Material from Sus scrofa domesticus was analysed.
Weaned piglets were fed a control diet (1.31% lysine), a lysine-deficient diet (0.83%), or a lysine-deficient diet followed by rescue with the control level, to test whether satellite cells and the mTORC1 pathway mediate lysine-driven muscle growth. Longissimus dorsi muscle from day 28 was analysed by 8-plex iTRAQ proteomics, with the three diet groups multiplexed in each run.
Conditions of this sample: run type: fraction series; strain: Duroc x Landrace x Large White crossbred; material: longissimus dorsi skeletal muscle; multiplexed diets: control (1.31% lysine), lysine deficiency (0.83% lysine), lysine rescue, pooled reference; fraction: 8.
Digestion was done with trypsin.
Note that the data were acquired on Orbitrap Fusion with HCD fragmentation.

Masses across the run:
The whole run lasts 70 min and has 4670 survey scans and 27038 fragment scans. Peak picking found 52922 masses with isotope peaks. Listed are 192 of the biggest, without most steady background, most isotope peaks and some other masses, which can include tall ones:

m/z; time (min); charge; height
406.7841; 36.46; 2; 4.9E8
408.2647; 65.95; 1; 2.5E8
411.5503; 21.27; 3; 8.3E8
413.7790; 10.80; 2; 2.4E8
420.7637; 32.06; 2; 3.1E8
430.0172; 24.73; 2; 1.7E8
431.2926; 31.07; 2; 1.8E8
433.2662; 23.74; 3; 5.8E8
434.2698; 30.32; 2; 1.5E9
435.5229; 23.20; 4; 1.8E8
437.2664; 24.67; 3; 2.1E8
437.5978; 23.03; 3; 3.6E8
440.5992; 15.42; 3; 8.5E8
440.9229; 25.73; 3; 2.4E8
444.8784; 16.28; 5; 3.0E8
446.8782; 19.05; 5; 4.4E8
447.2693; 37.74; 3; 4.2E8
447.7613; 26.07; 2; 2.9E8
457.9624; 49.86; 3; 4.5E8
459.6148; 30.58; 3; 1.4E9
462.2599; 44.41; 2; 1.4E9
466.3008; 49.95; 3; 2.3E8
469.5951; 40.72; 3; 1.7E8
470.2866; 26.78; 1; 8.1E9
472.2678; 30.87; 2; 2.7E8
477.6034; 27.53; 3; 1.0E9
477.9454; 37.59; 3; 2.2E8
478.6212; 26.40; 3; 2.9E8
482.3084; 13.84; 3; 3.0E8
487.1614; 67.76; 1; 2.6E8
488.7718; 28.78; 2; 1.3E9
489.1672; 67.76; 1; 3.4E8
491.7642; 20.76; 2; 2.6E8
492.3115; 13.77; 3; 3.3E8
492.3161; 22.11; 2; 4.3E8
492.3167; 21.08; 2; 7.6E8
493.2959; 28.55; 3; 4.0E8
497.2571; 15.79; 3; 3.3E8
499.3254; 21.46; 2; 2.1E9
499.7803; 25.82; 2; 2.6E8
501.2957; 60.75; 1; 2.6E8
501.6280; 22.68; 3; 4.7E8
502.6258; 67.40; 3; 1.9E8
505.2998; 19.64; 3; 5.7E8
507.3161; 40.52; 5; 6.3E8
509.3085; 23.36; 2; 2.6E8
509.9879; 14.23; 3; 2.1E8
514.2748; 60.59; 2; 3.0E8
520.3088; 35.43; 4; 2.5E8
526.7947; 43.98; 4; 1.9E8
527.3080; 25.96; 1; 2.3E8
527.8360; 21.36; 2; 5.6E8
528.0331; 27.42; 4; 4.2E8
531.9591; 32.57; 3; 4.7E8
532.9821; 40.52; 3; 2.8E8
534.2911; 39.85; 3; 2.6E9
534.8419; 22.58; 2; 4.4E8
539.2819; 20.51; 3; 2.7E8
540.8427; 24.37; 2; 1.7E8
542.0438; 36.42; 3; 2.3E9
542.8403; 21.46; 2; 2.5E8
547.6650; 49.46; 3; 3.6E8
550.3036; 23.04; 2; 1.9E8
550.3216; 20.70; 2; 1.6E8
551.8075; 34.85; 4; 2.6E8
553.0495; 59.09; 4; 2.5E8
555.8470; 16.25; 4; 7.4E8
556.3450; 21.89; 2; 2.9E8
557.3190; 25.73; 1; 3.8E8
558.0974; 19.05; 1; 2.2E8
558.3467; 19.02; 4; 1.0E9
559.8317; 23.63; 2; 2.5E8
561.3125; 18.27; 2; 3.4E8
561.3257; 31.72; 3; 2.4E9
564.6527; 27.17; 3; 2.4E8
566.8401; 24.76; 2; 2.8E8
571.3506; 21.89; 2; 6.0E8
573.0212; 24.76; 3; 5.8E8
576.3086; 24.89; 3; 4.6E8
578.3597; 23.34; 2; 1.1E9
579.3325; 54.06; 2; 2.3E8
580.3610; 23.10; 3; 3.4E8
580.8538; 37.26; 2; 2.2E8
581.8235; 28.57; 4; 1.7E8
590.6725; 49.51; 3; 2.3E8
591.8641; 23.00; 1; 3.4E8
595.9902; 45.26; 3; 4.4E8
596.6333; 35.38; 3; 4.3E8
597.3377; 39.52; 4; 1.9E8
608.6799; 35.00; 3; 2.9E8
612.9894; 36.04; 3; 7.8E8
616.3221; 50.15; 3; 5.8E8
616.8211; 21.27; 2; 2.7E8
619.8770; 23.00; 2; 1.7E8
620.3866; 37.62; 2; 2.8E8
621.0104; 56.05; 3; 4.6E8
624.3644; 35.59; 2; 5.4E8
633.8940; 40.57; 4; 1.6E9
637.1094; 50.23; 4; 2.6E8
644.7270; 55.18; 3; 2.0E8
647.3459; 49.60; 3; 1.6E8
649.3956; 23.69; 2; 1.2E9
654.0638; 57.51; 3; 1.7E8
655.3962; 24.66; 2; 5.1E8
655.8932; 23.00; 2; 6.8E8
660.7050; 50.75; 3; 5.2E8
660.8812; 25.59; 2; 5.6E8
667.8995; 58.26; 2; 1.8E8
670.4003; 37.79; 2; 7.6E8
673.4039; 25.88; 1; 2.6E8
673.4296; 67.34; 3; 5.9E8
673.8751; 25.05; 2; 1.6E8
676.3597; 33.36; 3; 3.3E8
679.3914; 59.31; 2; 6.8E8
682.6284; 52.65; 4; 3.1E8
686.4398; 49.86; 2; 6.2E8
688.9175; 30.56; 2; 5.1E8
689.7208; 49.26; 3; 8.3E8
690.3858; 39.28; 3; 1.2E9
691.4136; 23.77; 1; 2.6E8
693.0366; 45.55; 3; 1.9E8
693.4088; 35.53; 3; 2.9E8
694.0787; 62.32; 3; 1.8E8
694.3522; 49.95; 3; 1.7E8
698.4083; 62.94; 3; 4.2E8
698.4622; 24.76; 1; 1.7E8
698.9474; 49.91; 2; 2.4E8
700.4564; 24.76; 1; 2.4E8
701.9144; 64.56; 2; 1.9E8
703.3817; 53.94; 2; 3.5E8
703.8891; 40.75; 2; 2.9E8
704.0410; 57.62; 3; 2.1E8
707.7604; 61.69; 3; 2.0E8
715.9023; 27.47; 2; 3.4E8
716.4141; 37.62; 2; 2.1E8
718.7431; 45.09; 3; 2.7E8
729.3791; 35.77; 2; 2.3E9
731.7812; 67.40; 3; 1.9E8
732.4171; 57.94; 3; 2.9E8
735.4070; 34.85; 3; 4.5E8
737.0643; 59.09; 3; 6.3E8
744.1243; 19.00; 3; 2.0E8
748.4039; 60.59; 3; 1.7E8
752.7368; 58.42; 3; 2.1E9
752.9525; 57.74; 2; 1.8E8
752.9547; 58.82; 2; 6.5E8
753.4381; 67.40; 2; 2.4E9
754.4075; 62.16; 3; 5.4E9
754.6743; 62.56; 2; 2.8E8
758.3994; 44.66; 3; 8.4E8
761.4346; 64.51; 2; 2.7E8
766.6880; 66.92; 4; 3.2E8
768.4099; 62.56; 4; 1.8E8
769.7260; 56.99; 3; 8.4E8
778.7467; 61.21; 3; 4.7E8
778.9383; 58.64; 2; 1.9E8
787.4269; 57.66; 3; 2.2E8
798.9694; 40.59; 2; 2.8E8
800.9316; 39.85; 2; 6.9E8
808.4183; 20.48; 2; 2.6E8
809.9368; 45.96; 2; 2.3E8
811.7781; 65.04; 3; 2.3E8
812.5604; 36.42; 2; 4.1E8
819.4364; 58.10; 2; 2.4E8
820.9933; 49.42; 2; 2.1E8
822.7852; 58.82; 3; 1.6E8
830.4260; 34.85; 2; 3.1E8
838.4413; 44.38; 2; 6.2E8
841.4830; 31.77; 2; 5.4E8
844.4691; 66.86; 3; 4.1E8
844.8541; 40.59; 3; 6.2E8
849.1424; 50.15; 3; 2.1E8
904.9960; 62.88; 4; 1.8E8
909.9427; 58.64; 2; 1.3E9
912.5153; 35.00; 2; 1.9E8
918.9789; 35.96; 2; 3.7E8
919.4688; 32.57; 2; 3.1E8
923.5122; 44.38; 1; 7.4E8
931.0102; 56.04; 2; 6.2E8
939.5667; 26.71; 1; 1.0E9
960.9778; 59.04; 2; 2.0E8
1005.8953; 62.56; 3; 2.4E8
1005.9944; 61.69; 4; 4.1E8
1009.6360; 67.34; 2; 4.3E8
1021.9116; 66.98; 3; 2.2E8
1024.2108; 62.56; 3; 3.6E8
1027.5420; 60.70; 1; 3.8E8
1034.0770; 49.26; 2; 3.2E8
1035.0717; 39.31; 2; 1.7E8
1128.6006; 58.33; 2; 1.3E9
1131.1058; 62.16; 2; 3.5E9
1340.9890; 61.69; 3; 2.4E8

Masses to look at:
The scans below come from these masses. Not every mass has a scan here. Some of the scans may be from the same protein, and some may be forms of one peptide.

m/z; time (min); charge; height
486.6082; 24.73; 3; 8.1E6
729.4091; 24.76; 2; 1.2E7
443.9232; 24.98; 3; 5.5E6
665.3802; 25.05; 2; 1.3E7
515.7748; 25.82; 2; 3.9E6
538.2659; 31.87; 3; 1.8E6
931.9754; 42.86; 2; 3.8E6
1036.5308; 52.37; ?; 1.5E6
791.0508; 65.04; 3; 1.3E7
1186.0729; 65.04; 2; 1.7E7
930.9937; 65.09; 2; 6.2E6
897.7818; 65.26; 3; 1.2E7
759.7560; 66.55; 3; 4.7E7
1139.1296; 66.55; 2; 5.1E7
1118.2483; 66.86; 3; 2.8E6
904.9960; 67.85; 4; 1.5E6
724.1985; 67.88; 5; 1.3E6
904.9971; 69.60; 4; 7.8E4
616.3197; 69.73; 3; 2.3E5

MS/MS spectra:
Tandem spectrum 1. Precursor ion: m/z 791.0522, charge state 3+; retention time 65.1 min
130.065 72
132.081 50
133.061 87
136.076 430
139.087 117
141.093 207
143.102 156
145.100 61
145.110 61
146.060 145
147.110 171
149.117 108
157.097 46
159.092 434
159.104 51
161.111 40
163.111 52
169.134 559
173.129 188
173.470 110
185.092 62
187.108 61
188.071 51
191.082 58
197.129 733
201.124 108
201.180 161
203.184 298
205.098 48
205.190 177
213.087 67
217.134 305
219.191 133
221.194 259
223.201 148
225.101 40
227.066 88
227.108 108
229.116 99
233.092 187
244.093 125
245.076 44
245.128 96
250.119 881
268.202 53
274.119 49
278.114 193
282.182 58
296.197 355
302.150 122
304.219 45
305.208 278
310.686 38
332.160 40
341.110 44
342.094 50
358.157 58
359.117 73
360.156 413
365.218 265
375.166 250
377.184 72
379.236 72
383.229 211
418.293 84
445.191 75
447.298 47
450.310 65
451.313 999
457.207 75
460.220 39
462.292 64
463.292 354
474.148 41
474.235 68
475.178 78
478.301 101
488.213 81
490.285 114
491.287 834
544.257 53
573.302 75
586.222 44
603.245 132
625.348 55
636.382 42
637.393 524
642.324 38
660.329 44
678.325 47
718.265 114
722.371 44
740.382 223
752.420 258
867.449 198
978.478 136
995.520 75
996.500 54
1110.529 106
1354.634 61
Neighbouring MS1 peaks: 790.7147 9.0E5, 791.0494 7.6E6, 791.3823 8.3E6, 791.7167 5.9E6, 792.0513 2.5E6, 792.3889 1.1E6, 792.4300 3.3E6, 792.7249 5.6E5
Annotation: 451.31 is y(1) +K[+304.2054] | 637.39 is y(2) +W | 752.42 is y(3) +D | 867.45 is y(4) +D | 995.52 is y(5) +Q | 1110.53 is y(6) +D | 1354.63 is y(8) +PF | 278.11 is b(2) +NY | 375.17 is b(3) +P | 474.24 is b(4) +V | 573.30 is b(5) +V | 660.33 is b(6) +S | 310.69 is y(2)-NH3++ | 978.48 is y(5)-NH3 | 457.21 is b(4)-NH3 | 642.32 is b(6)-H2O | 250.12 is a(2) | 296.20 is internal PVV | 358.16 is internal IED | 359.12 is internal DQD | 360.16 is internal DPF | 383.23 is internal PVVS | 445.19 is internal SIED | 474.15 is internal DQDD | 475.18 is internal DPFD | 488.21 is internal PFDQ | 625.35 is internal PVVSIE | 718.27 is internal PFDQDD | 136.08 is Y immonium | 159.09 is W immonium
Leading candidate: NYPVVSIEDPFDQDDWK[+304.2054]
Certainty: high, 99%
Source protein: Beta-enolase (ENO3, Q1KYT0)

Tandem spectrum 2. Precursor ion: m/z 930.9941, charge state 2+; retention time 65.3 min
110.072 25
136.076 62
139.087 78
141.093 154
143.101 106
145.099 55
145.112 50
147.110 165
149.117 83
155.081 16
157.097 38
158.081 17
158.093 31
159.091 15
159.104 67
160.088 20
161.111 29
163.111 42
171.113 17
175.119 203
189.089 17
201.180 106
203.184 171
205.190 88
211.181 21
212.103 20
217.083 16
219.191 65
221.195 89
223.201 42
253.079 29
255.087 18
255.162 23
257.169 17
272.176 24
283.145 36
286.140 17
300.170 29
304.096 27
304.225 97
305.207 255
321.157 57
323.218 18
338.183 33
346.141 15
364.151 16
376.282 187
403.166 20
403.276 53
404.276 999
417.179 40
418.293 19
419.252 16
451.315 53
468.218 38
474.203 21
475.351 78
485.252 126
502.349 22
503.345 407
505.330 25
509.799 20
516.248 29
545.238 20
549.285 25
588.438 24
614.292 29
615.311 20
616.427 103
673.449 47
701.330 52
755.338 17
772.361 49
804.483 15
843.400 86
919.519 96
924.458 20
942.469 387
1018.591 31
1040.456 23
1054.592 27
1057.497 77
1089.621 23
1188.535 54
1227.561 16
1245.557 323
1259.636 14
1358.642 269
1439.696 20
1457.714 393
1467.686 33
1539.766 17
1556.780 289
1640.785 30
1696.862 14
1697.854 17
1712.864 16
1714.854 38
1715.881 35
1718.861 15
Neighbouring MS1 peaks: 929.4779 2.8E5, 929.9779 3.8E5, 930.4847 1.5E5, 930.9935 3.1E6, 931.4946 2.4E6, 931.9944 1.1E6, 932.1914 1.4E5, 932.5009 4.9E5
Annotation: 175.12 is y(1) +R | 338.18 is y(2) +Y | 485.25 is y(3) +F | 614.29 is y(4) +E | 701.33 is y(5) +S | 772.36 is y(6) +A | 843.40 is y(7) +A | 942.47 is y(8) +V | 1057.50 is y(9) +D | 1188.54 is y(10) +M | 1245.56 is y(11) +G | 1358.64 is y(12) +I | 1457.71 is y(13) +V | 404.28 is b(1) +[+304.2054]-V | 503.35 is b(2) +V | 616.43 is b(3) +I | 673.45 is b(4) +G | 919.52 is b(6) +MD | 1018.59 is b(7) +V | 1089.62 is b(8) +A | 158.09 is y(1)-NH3 | 321.16 is y(2)-NH3 | 468.22 is y(3)-NH3 | 755.34 is y(6)-NH3 | 924.46 is y(8)-H2O | 1040.46 is y(9)-NH3 | 1227.56 is y(11)-H2O | 1439.70 is y(13)-H2O | 376.28 is a(1) | 475.35 is a(2) | 588.44 is a(3) | 171.11 is internal IG | 217.08 is internal SE | 286.14 is internal DVA | 304.10 is internal GMD | 346.14 is internal MDV | 364.15 is internal SEF | 403.17 is internal GMDV | 417.18 is internal IGMD | 136.08 is Y immonium
Leading candidate: [+304.2054]-VVIGMDVAASEFYR
Certainty: high, 99%
Source protein: Beta-enolase (ENO3, Q1KYT0)

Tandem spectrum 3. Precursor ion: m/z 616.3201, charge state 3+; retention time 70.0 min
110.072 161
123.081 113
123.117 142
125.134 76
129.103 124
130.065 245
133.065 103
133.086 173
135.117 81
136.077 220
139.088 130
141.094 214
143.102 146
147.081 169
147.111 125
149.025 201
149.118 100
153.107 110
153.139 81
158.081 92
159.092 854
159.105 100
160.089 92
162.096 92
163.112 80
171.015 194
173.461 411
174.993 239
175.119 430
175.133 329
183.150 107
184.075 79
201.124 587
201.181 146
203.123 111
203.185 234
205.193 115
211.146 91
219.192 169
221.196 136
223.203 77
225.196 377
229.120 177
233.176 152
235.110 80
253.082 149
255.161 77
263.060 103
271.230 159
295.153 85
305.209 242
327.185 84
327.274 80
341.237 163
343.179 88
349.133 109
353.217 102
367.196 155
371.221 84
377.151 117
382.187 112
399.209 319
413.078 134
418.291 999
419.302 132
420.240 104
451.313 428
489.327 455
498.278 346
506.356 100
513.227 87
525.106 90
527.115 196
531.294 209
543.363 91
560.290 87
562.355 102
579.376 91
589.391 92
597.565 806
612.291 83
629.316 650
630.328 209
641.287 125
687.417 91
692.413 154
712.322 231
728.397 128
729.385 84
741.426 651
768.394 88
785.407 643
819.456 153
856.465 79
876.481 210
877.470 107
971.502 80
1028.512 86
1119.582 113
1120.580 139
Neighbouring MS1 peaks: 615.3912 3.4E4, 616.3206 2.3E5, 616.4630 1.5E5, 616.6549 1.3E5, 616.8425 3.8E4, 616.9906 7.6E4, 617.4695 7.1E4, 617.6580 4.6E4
Annotation: 175.12 is y(1) +R | 399.21 is y(3) +SH | 498.28 is y(4) +V | 629.32 is y(5) +M | 728.40 is y(6) +V | 785.41 is y(7) +G | 971.50 is y(8) +W | 1028.51 is y(9) +G | 418.29 is b(1) +[+304.2054]-L | 489.33 is b(2) +A | 819.46 is b(5) +QSN[+0.9840] | 876.48 is b(6) +G | 1119.58 is b(8) +WG | 295.15 is y(2)-NH3 | 382.19 is y(3)-NH3 | 612.29 is y(5)-NH3 | 768.39 is y(7)-NH3 | 589.39 is a(3) | 343.18 is internal WGV | 110.07 is H immonium | 159.09 is W immonium | 1120.58 is b(8) iso1
Leading candidate: [+304.2054]-LAQSN[+0.9840]GWGVMVSHR
Certainty: high, 98%
Source protein: Beta-enolase (ENO3, Q1KYT0)

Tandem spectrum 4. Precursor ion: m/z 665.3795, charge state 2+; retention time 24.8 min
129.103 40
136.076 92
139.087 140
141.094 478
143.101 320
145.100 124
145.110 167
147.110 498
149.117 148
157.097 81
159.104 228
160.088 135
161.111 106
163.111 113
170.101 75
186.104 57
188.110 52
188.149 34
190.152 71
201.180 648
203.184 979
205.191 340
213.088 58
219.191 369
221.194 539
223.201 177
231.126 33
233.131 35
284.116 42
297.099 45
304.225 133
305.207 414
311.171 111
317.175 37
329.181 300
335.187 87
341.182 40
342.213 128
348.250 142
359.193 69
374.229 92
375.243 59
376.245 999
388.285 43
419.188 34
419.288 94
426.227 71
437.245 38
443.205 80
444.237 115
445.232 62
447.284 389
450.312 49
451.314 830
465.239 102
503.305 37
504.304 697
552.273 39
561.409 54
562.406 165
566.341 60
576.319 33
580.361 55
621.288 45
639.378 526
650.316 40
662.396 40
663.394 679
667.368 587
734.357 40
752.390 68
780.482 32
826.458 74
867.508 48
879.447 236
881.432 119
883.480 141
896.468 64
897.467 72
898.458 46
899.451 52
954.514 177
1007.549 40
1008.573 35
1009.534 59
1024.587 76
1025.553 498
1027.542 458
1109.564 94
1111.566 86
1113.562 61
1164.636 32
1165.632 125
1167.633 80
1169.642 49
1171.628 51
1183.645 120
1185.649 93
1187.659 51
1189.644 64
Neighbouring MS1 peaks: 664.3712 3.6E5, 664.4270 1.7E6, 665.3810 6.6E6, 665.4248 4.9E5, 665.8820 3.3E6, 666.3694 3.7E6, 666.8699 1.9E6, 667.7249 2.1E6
Annotation: 451.31 is y(1) +K[+304.2054] | 566.34 is y(2) +D | 663.39 is y(3) +P | 826.46 is y(4) +Y | 883.48 is y(5) +G | 954.51 is y(6) +A | 376.25 is b(1) +[+304.2054]-A | 447.28 is b(2) +A | 504.30 is b(3) +G | 667.37 is b(4) +Y | 879.45 is b(6) +PD | 348.25 is a(1) | 419.29 is a(2) | 136.08 is Y immonium
Leading candidate: [+304.2054]-AAGYPDK[+304.2054]
Certainty: high, 99%
Source protein: Beta-enolase (ENO3, Q1KYT0)

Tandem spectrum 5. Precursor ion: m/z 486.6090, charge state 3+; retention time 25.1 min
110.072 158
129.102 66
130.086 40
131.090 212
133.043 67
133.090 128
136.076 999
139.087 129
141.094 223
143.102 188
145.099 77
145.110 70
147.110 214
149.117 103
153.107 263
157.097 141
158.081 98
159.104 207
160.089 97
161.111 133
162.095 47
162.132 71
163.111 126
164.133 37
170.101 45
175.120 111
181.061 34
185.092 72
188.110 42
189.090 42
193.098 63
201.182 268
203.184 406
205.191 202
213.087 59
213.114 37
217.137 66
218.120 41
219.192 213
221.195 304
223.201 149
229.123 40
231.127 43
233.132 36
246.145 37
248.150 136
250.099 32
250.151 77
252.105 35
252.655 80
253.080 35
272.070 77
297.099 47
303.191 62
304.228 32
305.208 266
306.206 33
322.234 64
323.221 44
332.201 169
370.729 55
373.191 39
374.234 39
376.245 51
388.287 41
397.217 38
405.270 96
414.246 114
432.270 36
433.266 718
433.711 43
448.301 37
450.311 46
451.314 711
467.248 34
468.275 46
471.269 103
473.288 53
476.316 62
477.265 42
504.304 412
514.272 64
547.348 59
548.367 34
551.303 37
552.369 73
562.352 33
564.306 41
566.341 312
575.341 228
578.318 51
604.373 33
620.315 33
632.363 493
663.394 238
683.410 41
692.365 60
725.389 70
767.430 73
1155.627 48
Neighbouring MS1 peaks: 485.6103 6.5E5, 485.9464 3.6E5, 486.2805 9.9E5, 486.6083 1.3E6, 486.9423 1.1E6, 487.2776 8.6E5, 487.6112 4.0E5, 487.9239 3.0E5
Relative to scan 4, the neutral mass is about 128.06 Da heavier. The peaks in common include that scan's y(1), y(2) and y(3). Shifted by that mass: scan 4's b(1) to 504.30 (b(2) here), b(2) to 575.34 (b(3) here), b(3) to 632.36 (b(4) here).
Annotation: 451.31 is y(1) +K[+304.2054] | 566.34 is y(2) +D | 663.39 is y(3) +P | 332.20 is y(3)++ | 433.27 is b(1) +[+304.2054]-Q | 504.30 is b(2) +A | 575.34 is b(3) +A | 632.36 is b(4) +G | 405.27 is a(1) | 547.35 is a(3) | 136.08 is Y immonium
Leading candidate: [+304.2054]-QAAGYPDK[+304.2054]
Certainty: high, 99%
Source protein: Beta-enolase (ENO3, Q1KYT0)

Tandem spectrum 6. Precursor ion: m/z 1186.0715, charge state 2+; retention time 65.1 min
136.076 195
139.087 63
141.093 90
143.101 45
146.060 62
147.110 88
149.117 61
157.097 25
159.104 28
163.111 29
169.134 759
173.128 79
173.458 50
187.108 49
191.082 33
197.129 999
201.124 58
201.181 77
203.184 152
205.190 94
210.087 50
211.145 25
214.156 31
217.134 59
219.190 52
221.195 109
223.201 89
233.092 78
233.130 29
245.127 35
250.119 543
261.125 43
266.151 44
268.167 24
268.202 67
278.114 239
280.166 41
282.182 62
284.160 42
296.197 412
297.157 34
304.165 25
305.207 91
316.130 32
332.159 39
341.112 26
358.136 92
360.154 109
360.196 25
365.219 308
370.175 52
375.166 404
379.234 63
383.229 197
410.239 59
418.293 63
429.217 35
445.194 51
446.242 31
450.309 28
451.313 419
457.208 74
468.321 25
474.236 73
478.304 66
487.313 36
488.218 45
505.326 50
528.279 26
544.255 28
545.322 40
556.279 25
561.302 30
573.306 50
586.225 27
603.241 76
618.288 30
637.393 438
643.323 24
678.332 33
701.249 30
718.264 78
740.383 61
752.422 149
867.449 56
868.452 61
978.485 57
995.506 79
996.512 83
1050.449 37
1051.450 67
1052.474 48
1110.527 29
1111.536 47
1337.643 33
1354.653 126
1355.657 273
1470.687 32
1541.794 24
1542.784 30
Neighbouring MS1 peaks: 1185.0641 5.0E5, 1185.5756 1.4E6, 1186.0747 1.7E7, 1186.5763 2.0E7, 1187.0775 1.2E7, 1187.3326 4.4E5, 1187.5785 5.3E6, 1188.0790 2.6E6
The same neutral mass as scan 1, at another charge and at about the same time. Shared peaks include that scan's b(5), y(1), y(2), y(3), y(4), y(5), y(6) and y(8).
Annotation: 451.31 is y(1) +K[+304.2054] | 637.39 is y(2) +W | 752.42 is y(3) +D | 867.45 is y(4) +D | 995.51 is y(5) +Q | 1110.53 is y(6) +D | 1354.65 is y(8) +PF | 278.11 is b(2) +NY | 375.17 is b(3) +P | 474.24 is b(4) +V | 573.31 is b(5) +V | 978.49 is y(5)-NH3 | 1337.64 is y(8)-NH3 | 358.14 is b(3)-NH3 | 457.21 is b(4)-NH3 | 556.28 is b(5)-NH3 | 250.12 is a(2) | 446.24 is a(4) | 296.20 is internal PVV | 360.15 is internal DPF | 383.23 is internal PVVS | 445.19 is internal SIED | 603.24 is internal PFDQD | 718.26 is internal PFDQDD | 136.08 is Y immonium | 868.45 is y(4) iso1 | 996.51 is y(5) iso1
Leading candidate: NYPVVSIEDPFDQDDWK[+304.2054]
Certainty: high, 99%
Source protein: Beta-enolase (ENO3, Q1KYT0)

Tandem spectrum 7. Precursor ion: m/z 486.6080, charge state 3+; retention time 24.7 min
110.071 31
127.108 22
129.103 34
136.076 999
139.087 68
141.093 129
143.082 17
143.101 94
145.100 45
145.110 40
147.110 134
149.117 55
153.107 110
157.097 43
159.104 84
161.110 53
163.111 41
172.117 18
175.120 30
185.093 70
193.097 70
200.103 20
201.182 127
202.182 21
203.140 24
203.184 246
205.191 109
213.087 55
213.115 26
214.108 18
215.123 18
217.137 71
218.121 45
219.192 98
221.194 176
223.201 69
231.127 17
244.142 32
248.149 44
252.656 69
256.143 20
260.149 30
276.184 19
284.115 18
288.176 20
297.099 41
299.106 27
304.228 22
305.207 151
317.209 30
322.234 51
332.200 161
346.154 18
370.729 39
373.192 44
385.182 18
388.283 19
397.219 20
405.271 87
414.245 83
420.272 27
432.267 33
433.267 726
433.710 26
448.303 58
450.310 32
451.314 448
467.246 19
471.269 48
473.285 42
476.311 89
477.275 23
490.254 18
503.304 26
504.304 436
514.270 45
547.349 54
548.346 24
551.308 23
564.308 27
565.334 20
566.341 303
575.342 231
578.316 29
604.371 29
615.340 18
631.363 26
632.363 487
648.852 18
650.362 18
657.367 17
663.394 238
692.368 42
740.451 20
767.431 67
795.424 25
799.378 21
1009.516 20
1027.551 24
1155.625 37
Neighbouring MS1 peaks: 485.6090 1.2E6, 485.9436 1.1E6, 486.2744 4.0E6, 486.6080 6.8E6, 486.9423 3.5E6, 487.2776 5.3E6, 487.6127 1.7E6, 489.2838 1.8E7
Same precursor as scan 5 and at about the same time. Recurring here: that scan's b(1), b(2), b(3), b(4), y(1), y(2), y(3) and y(3)++.
Annotation: 451.31 is y(1) +K[+304.2054] | 566.34 is y(2) +D | 663.39 is y(3) +P | 332.20 is y(3)++ | 433.27 is b(1) +[+304.2054]-Q | 504.30 is b(2) +A | 575.34 is b(3) +A | 632.36 is b(4) +G | 795.42 is b(5) +Y | 615.34 is b(4)-NH3 | 405.27 is a(1) | 476.31 is a(2) | 547.35 is a(3) | 604.37 is a(4) | 767.43 is a(5) | 143.08 is internal AA | 185.09 is internal PD-CO | 200.10 is internal AAG | 213.09 is internal PD | 136.08 is Y immonium
Leading candidate: [+304.2054]-QAAGYPDK[+304.2054]
Certainty: high, 99%
Source protein: Beta-enolase (ENO3, Q1KYT0)

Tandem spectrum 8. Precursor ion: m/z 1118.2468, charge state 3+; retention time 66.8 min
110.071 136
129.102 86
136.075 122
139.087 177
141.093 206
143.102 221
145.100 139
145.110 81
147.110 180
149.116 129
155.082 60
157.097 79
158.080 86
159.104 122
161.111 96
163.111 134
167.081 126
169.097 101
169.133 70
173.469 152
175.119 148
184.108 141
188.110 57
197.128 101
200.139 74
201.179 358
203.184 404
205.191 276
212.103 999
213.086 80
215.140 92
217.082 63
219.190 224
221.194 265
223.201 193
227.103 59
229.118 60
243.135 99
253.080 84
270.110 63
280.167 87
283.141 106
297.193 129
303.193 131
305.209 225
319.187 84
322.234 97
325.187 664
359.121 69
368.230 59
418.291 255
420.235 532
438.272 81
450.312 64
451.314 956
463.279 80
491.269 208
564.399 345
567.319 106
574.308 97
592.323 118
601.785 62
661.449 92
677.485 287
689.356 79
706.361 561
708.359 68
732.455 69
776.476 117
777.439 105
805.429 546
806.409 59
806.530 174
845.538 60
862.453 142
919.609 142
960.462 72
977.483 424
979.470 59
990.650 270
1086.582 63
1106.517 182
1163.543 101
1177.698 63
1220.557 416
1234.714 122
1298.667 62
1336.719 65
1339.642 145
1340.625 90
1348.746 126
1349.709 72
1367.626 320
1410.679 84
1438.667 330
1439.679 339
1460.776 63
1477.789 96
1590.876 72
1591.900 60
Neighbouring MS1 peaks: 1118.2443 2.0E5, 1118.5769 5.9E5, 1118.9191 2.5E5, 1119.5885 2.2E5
Annotation: 451.31 is y(1) +K[+304.2054] | 564.40 is y(2) +L | 677.49 is y(3) +L | 806.53 is y(4) +E | 919.61 is y(5) +L | 990.65 is y(6) +A | 1234.71 is y(8) +N[+0.9840]E | 1348.75 is y(9) +N | 1477.79 is y(10) +E | 1590.88 is y(11) +L | 420.24 is b(1) +[+304.2054]-D | 491.27 is b(2) +A | 592.32 is b(3) +T | 706.36 is b(4) +N | 805.43 is b(5) +V | 862.45 is b(6) +G | 977.48 is b(7) +D | 1106.52 is b(8) +E | 1163.54 is b(9) +G | 1220.56 is b(10) +G | 1367.63 is b(11) +F | 1438.67 is b(12) +A | 1460.78 is y(10)-NH3 | 1086.58 is y(17)-H2O++ | 574.31 is b(3)-H2O | 960.46 is b(7)-NH3 | 463.28 is a(2) | 777.44 is a(5) | 1339.64 is a(11) | 1410.68 is a(12) | 129.10 is internal VG-CO | 157.10 is internal VG | 169.10 is internal AP | 184.11 is internal PN-CO | 212.10 is internal PN | 215.14 is internal LE-CO | 243.14 is internal LE | 283.14 is internal APN | 325.19 is internal PNI | 305.21 is tag ion | 1439.68 is b(12) iso1
Leading candidate: [+304.2054]-DATNVGDEGGFAPNILENN[+0.9840]EALELLK[+304.2054]
Certainty: fairly high, 90%
Alternative assignments: [+304.2054]-DATNVGDEGGFAPNILEN[+0.9840]NEALELLK[+304.2054] (very low, 5%)
The doubt is over which residue is modified.
Source protein: Beta-enolase (ENO3, Q1KYT0)

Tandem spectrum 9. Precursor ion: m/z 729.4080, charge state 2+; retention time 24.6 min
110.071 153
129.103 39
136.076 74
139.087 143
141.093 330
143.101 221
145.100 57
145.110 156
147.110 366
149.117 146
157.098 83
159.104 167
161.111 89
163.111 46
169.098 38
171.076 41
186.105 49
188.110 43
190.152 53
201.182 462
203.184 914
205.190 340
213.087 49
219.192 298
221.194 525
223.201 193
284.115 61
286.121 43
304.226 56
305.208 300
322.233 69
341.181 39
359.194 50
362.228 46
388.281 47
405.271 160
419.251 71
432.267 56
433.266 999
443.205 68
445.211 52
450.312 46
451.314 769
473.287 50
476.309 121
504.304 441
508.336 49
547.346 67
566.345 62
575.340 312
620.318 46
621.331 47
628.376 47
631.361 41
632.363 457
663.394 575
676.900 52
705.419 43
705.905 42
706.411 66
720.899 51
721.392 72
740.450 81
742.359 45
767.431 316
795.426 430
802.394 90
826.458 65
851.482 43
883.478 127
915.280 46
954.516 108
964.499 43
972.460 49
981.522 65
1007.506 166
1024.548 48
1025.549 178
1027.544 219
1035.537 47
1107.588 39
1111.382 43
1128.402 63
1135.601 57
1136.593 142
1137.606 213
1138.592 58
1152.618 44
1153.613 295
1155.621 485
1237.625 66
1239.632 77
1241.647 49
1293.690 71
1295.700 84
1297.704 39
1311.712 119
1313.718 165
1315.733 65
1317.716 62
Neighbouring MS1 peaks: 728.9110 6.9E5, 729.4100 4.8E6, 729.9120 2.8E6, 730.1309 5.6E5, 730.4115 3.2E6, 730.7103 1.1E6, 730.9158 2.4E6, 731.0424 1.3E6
Same neutral mass as scan 7, in a different charge state and at about the same time. Shared peaks include that scan's b(1), b(2), b(3), b(4), b(5), y(1), y(2) and y(3).
Annotation: 451.31 is y(1) +K[+304.2054] | 566.35 is y(2) +D | 663.39 is y(3) +P | 826.46 is y(4) +Y | 883.48 is y(5) +G | 954.52 is y(6) +A | 1025.55 is y(7) +A | 433.27 is b(1) +[+304.2054]-Q | 504.30 is b(2) +A | 575.34 is b(3) +A | 632.36 is b(4) +G | 795.43 is b(5) +Y | 1007.51 is b(7) +PD | 405.27 is a(1) | 476.31 is a(2) | 547.35 is a(3) | 767.43 is a(5) | 720.90 is precursor-NH3++ | 136.08 is Y immonium
Leading candidate: [+304.2054]-QAAGYPDK[+304.2054]
Certainty: high, 99%
Source protein: Beta-enolase (ENO3, Q1KYT0)

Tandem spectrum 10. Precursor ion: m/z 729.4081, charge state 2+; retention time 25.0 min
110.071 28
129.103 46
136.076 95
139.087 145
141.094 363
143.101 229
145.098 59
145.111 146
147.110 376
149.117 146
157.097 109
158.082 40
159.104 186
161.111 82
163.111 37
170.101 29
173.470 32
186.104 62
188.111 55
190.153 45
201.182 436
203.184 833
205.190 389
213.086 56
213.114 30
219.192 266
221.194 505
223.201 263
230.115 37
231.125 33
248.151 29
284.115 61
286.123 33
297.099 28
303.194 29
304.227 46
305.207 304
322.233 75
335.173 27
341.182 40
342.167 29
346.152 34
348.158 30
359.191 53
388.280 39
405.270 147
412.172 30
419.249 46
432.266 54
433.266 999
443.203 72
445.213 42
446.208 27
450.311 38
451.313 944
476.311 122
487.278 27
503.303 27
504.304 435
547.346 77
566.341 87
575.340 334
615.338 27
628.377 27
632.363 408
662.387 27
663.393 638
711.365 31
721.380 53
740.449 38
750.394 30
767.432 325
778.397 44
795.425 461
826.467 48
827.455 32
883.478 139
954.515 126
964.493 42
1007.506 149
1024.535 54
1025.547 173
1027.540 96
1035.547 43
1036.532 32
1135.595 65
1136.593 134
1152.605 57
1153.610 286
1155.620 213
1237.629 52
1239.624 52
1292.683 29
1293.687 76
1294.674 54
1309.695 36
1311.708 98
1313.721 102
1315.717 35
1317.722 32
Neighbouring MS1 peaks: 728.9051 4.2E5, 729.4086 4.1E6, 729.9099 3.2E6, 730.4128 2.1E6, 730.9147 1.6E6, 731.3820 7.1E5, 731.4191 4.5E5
The same precursor as scan 9 and at about the same time. Shared peaks include scan 9's b(5), b(7), y(1), y(2), y(3), y(5), y(6) and y(7).
Annotation: 451.31 is y(1) +K[+304.2054] | 566.34 is y(2) +D | 663.39 is y(3) +P | 883.48 is y(5) +GY | 954.52 is y(6) +A | 1025.55 is y(7) +A | 433.27 is b(1) +[+304.2054]-Q | 504.30 is b(2) +A | 575.34 is b(3) +A | 632.36 is b(4) +G | 795.43 is b(5) +Y | 1007.51 is b(7) +PD | 487.28 is b(2)-NH3 | 615.34 is b(4)-NH3 | 778.40 is b(5)-NH3 | 405.27 is a(1) | 476.31 is a(2) | 547.35 is a(3) | 767.43 is a(5) | 136.08 is Y immonium
Leading candidate: [+304.2054]-QAAGYPDK[+304.2054]
Certainty: high, 99%
Source protein: Beta-enolase (ENO3, Q1KYT0)

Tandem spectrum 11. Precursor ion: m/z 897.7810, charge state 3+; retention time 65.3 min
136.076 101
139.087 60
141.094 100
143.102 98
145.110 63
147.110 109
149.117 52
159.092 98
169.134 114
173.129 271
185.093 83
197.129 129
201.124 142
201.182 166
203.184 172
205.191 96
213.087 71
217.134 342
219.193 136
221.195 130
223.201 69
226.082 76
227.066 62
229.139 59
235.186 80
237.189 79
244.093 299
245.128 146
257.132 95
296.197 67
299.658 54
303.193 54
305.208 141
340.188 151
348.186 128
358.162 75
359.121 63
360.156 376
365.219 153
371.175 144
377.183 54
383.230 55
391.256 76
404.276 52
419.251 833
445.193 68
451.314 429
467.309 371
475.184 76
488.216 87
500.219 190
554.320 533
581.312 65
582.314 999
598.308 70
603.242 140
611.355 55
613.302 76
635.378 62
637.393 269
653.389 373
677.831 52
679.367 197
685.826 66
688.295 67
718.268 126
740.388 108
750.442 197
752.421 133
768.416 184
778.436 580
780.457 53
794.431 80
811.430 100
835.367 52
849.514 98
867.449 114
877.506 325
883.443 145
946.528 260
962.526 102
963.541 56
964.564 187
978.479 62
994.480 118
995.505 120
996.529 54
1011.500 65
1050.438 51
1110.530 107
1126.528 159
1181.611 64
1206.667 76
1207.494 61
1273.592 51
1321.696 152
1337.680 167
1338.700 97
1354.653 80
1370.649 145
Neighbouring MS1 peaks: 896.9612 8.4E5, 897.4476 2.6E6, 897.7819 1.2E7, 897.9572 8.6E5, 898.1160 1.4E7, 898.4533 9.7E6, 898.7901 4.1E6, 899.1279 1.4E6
Annotation: 451.31 is y(1) +K[+304.2054] | 653.39 is y(2) +W[+15.9949] | 768.42 is y(3) +D | 883.44 is y(4) +D | 1011.50 is y(5) +Q | 1126.53 is y(6) +D | 1273.59 is y(7) +F | 1370.65 is y(8) +P | 685.83 is y(8)++ | 419.25 is b(1) +[+304.2054]-N | 582.31 is b(2) +Y | 679.37 is b(3) +P | 778.44 is b(4) +V | 877.51 is b(5) +V | 1206.67 is b(8) +SIE | 1321.70 is b(9) +D | 635.38 is y(2)-H2O | 994.48 is y(5)-NH3 | 946.53 is b(6)-H2O | 391.26 is a(1) | 554.32 is a(2) | 750.44 is a(4) | 849.51 is a(5) | 169.13 is internal PV-CO | 173.13 is internal SI-CO | 185.09 is internal DP-CO | 197.13 is internal PV | 201.12 is internal SI | 213.09 is internal DP | 217.13 is internal PF-CO | 244.09 is internal DQ | 245.13 is internal PF | 296.20 is internal PVV | 358.16 is internal IED | 359.12 is internal DQD | 360.16 is internal DPF | 383.23 is internal PVVS | 445.19 is internal SIED | 475.18 is internal DPFD | 603.24 is internal PFDQD | 718.27 is internal PFDQDD | 136.08 is Y immonium | 159.09 is W immonium
Leading candidate: [+304.2054]-NYPVVSIEDPFDQDDW[+15.9949]K[+304.2054]
Certainty: medium, 75%
Source protein: Beta-enolase (ENO3, Q1KYT0), if the peptide is right

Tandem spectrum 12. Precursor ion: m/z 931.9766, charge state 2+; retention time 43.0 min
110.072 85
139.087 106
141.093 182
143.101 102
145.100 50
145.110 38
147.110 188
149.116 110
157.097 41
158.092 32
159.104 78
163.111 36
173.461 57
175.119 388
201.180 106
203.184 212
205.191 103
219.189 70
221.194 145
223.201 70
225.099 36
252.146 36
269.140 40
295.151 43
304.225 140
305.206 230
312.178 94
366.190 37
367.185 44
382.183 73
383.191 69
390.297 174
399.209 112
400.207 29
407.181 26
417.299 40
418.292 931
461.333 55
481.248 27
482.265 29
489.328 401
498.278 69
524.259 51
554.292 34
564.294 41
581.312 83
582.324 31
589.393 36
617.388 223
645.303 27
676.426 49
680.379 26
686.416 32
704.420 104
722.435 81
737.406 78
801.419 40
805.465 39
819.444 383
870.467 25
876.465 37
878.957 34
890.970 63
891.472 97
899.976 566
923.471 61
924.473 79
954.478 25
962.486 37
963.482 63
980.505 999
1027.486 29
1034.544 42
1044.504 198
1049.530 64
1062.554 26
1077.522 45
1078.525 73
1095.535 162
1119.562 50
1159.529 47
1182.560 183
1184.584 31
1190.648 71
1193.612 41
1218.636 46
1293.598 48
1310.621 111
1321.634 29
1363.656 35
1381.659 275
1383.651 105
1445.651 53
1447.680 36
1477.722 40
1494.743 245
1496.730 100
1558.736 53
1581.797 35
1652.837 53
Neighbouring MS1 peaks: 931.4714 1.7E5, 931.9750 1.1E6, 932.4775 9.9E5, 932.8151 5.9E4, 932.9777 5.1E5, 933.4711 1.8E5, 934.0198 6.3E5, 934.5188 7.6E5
Compared with scan 3, the neutral mass is about 16.00 Da heavier. The peaks in common include that scan's b(1), b(2), b(5), b(6), b(8), y(1), y(3) and y(4). Moved by the same mass: scan 3's y(5) to 645.30, y(7) to 801.42, y(9) to 1044.50.
Annotation: 175.12 is y(1) +R | 312.18 is y(2) +H | 399.21 is y(3) +S | 498.28 is y(4) +V | 645.30 is y(5) +M[+15.9949] | 801.42 is y(7) +GV | 1044.50 is y(9) +GW | 1159.53 is y(10) +N[+0.9840] | 1445.65 is y(13) +AQS | 418.29 is b(1) +[+304.2054]-L | 489.33 is b(2) +A | 617.39 is b(3) +Q | 704.42 is b(4) +S | 819.44 is b(5) +N[+0.9840] | 876.47 is b(6) +G | 1062.55 is b(7) +W | 1119.56 is b(8) +G | 1218.64 is b(9) +V | 158.09 is y(1)-NH3 | 295.15 is y(2)-NH3 | 382.18 is y(3)-NH3 | 481.25 is y(4)-NH3 | 581.31 is y(5)-CH4SO | 680.38 is y(6)-CH4SO | 737.41 is y(7)-CH4SO | 980.51 is y(9)-CH4SO | 1027.49 is y(9)-NH3 | 1182.56 is y(11)-CH4SO | 1310.62 is y(12)-CH4SO | 1381.66 is y(13)-CH4SO | 686.42 is b(4)-H2O | 390.30 is a(1) | 461.33 is a(2) | 589.39 is a(3) | 676.43 is a(4) | 1190.65 is a(9) | 899.98 is precursor-CH4SO++ | 923.47 is precursor-NH3++ | 110.07 is H immonium
Leading candidate: [+304.2054]-LAQSN[+0.9840]GWGVM[+15.9949]VSHR
Certainty: high, 99%
Source protein: Beta-enolase (ENO3, Q1KYT0)

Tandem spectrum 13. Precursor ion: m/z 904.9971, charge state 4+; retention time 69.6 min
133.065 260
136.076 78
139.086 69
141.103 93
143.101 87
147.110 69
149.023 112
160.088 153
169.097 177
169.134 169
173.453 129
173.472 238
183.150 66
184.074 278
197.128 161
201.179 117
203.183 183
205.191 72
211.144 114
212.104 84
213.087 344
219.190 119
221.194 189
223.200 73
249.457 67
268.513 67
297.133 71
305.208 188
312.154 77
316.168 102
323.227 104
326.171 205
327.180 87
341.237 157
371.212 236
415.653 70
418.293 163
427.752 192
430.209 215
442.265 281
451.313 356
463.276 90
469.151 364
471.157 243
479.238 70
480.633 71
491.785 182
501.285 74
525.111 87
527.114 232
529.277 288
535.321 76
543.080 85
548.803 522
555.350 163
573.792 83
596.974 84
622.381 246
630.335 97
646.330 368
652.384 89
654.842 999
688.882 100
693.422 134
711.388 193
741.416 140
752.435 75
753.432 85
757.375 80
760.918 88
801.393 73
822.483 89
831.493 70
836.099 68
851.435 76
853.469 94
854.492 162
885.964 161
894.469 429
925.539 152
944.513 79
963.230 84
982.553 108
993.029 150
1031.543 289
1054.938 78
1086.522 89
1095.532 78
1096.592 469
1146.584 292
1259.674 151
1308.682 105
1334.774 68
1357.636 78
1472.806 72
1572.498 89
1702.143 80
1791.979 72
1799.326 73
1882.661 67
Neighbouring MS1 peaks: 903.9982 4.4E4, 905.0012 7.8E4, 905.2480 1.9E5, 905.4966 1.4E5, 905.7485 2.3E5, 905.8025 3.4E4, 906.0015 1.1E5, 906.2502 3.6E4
Annotation: 451.31 is y(1) +K[+304.2054] | 622.38 is y(3) +GN | 693.42 is y(4) +A | 1031.54 is y(8) | 1146.58 is y(9) +N[+0.9840] | 573.79 is y(9)++ | 1259.67 is y(10) +I | 630.34 is y(10)++ | 894.47 is y(15)++ | 442.27 is b(1) +[+304.2054]-H | 555.35 is b(2) +I | 741.42 is b(4) +AD | 371.21 is b(4)++ | 854.49 is b(5) +L | 427.75 is b(5)++ | 925.54 is b(6) +A | 463.28 is b(6)++ | 982.55 is b(7) +G | 491.79 is b(7)++ | 1096.59 is b(8) +N | 548.80 is b(8)++ | 1308.68 is b(10) +PD | 654.84 is b(10)++ | 711.39 is b(11)++ +L | 760.92 is b(12)++ +V | 885.96 is y(15)-NH3++ | 646.33 is b(10)-NH3++ | 141.10 is internal PA-CO | 169.10 is internal PA | 169.13 is internal PV-CO | 183.15 is internal LP-CO | 197.13 is internal PV | 211.14 is internal LP | 212.10 is internal NP | 213.09 is internal PD | 326.17 is internal PDL | 430.21 is internal PAFN | 529.28 is internal PAFNV
Leading candidate: [+304.2054]-HIADLAGNPDLVLPVPAFNVIN[+0.9840]GGSHAGNK[+304.2054]
Certainty: high, 99%
Source protein: Beta-enolase (ENO3, Q1KYT0)

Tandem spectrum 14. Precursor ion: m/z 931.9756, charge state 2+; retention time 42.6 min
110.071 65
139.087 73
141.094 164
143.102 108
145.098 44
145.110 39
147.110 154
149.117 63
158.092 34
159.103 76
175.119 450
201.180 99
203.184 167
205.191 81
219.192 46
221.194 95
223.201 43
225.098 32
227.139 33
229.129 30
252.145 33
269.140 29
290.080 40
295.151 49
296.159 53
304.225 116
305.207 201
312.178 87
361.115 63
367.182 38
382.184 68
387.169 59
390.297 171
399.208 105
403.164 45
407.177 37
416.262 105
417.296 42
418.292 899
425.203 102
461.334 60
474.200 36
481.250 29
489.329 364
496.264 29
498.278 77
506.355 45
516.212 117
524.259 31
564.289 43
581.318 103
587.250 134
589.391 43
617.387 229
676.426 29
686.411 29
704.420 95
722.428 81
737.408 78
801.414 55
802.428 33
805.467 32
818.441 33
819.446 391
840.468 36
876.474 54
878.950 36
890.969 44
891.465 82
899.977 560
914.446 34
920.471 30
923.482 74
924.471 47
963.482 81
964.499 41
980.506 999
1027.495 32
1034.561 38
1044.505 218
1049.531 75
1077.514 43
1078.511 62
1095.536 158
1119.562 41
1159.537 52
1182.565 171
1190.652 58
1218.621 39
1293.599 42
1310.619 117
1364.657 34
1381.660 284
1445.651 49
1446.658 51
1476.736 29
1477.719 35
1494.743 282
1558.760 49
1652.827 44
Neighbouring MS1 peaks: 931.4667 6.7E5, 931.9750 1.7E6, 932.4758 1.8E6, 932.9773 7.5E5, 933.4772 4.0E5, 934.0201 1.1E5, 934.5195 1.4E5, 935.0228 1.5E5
The same precursor as scan 12 and at about the same time. The peaks in common include scan 12's y(1), y(2), y(3), y(4), y(7), y(9), y(10) and y(13).
Annotation: 175.12 is y(1) +R | 312.18 is y(2) +H | 399.21 is y(3) +S | 498.28 is y(4) +V | 801.41 is y(7) +GVM[+15.9949] | 1044.51 is y(9) +GW | 1159.54 is y(10) +N[+0.9840] | 1445.65 is y(13) +AQS | 418.29 is b(1) +[+304.2054]-L | 489.33 is b(2) +A | 617.39 is b(3) +Q | 704.42 is b(4) +S | 819.45 is b(5) +N[+0.9840] | 876.47 is b(6) +G | 1119.56 is b(8) +WG | 1218.62 is b(9) +V | 158.09 is y(1)-NH3 | 295.15 is y(2)-NH3 | 382.18 is y(3)-NH3 | 481.25 is y(4)-NH3 | 980.51 is y(9)-CH4SO | 1027.50 is y(9)-NH3 | 1182.57 is y(11)-CH4SO | 1310.62 is y(12)-CH4SO | 1381.66 is y(13)-CH4SO | 686.41 is b(4)-H2O | 802.43 is b(5)-NH3 | 390.30 is a(1) | 461.33 is a(2) | 589.39 is a(3) | 676.43 is a(4) | 899.98 is precursor-CH4SO++ | 923.48 is precursor-NH3++ | 110.07 is H immonium | 1446.66 is y(13) iso1
Leading candidate: [+304.2054]-LAQSN[+0.9840]GWGVM[+15.9949]VSHR
Certainty: high, 99%
Source protein: Beta-enolase (ENO3, Q1KYT0)

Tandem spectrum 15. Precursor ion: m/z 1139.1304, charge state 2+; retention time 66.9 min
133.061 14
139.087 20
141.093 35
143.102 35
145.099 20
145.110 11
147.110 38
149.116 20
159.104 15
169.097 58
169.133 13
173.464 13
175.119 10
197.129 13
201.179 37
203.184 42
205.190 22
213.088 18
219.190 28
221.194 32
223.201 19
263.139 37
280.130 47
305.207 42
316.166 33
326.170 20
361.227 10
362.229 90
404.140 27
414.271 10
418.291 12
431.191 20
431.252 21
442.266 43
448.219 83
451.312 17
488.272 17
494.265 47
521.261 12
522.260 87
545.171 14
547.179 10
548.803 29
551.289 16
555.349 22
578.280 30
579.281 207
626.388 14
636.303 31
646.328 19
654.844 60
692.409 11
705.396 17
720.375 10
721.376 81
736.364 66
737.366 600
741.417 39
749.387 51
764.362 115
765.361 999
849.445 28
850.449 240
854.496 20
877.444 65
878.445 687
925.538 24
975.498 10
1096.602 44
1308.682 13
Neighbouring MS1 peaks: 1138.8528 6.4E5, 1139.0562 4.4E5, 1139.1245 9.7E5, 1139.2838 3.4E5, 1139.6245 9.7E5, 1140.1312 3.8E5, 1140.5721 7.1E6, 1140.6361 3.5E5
Against scan 13, the neutral mass is about 1339.71 Da lighter. Shared peaks include that scan's b(1), b(2), b(4), b(5), b(6), b(8), b(10) and b(10)++.
Annotation: 133.06 is y(1) +N | 280.13 is y(2) +F | 448.22 is y(4) +PA | 442.27 is b(1) +[+304.2054]-H | 555.35 is b(2) +I | 626.39 is b(3) +A | 741.42 is b(4) +D | 854.50 is b(5) +L | 925.54 is b(6) +A | 1096.60 is b(8) +GN | 1308.68 is b(10) +PD | 654.84 is b(10)++ | 431.19 is y(4)-NH3 | 646.33 is b(10)-NH3++ | 414.27 is a(1)
Leading candidate: [+304.2054]-HIADLAGNPDLVLPVPAFN
Certainty: fairly high, 90%
Source protein: Beta-enolase (ENO3, Q1KYT0)

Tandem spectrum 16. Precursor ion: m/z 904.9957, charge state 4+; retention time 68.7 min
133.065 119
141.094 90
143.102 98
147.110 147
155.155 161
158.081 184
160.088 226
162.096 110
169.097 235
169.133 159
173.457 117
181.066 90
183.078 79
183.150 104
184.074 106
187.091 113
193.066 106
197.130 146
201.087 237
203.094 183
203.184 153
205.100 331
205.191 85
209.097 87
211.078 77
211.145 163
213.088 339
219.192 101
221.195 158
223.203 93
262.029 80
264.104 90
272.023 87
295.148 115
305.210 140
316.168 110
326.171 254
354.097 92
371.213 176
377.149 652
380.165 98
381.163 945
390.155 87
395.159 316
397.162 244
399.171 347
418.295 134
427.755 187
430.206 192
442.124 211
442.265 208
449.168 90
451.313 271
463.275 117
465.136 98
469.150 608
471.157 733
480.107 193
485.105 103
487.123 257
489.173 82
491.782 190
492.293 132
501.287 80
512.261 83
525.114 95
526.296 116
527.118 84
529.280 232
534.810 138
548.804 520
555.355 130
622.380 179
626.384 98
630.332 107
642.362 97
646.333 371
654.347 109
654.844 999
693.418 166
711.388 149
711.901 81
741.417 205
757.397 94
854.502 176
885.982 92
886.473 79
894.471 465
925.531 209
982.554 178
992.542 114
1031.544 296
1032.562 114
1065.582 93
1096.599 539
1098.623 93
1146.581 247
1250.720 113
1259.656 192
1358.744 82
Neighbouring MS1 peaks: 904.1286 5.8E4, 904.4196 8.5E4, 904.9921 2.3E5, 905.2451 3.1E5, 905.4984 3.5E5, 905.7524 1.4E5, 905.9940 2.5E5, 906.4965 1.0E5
Same precursor as scan 13. Shared peaks include that scan's y(1), y(3), y(4), y(8), y(9), y(10), y(10)++ and y(15)++.
Annotation: 451.31 is y(1) +K[+304.2054] | 622.38 is y(3) +GN | 693.42 is y(4) +A | 1031.54 is y(8) | 1146.58 is y(9) +N[+0.9840] | 1259.66 is y(10) +I | 630.33 is y(10)++ | 1358.74 is y(11) +V | 894.47 is y(15)++ | 992.54 is y(17)++ +PV | 1098.62 is y(19)++ +VL | 442.27 is b(1) +[+304.2054]-H | 555.36 is b(2) +I | 626.38 is b(3) +A | 741.42 is b(4) +D | 371.21 is b(4)++ | 854.50 is b(5) +L | 427.76 is b(5)++ | 925.53 is b(6) +A | 463.28 is b(6)++ | 982.55 is b(7) +G | 491.78 is b(7)++ | 1096.60 is b(8) +N | 548.80 is b(8)++ | 654.84 is b(10)++ +PD | 711.39 is b(11)++ +L | 646.33 is b(10)-NH3++ | 326.17 is internal PDL | 380.17 is internal HAGN | 430.21 is internal PAFN | 642.36 is internal PAFNVI | 305.21 is tag ion
Leading candidate: [+304.2054]-HIADLAGNPDLVLPVPAFNVIN[+0.9840]GGSHAGNK[+304.2054]
Certainty: high, 98%
Source protein: Beta-enolase (ENO3, Q1KYT0)

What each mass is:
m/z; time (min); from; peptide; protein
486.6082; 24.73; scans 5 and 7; [+304.2054]-QAAGYPDK[+304.2054]; ENO3
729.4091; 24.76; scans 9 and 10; [+304.2054]-QAAGYPDK[+304.2054]; ENO3
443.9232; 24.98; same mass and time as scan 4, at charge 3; [+304.2054]-AAGYPDK[+304.2054]; ENO3
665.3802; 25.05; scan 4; [+304.2054]-AAGYPDK[+304.2054]; ENO3
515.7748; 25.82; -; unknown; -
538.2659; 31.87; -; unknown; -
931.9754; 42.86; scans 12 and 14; [+304.2054]-LAQSN[+0.9840]GWGVM[+15.9949]VSHR; ENO3
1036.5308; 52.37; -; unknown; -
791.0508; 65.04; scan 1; NYPVVSIEDPFDQDDWK[+304.2054]; ENO3
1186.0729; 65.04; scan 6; NYPVVSIEDPFDQDDWK[+304.2054]; ENO3
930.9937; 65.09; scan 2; [+304.2054]-VVIGMDVAASEFYR; ENO3
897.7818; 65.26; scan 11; [+304.2054]-NYPVVSIEDPFDQDDW[+15.9949]K[+304.2054] (uncertain); ENO3, if the peptide is right
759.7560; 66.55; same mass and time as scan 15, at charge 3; [+304.2054]-HIADLAGNPDLVLPVPAFN; ENO3
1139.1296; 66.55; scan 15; [+304.2054]-HIADLAGNPDLVLPVPAFN; ENO3
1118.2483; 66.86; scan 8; [+304.2054]-DATNVGDEGGFAPNILENN[+0.9840]EALELLK[+304.2054] (site uncertain); ENO3
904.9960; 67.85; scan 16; [+304.2054]-HIADLAGNPDLVLPVPAFNVIN[+0.9840]GGSHAGNK[+304.2054]; ENO3
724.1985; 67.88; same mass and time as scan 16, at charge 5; [+304.2054]-HIADLAGNPDLVLPVPAFNVIN[+0.9840]GGSHAGNK[+304.2054]; ENO3
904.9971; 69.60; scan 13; [+304.2054]-HIADLAGNPDLVLPVPAFNVIN[+0.9840]GGSHAGNK[+304.2054]; ENO3
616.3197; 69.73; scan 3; [+304.2054]-LAQSN[+0.9840]GWGVMVSHR; ENO3

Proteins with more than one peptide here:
- Scans 1, 2, 3, 4, 5, 6, 7, 8, 9, 10, 12, 13, 14, 15 and 16: 8 peptides of Beta-enolase (ENO3, Q1KYT0). These scans cover residues 133-162, 203-228, 232-253, 286-302 and 359-372 of its 434 residues. Scan 11 may belong here too.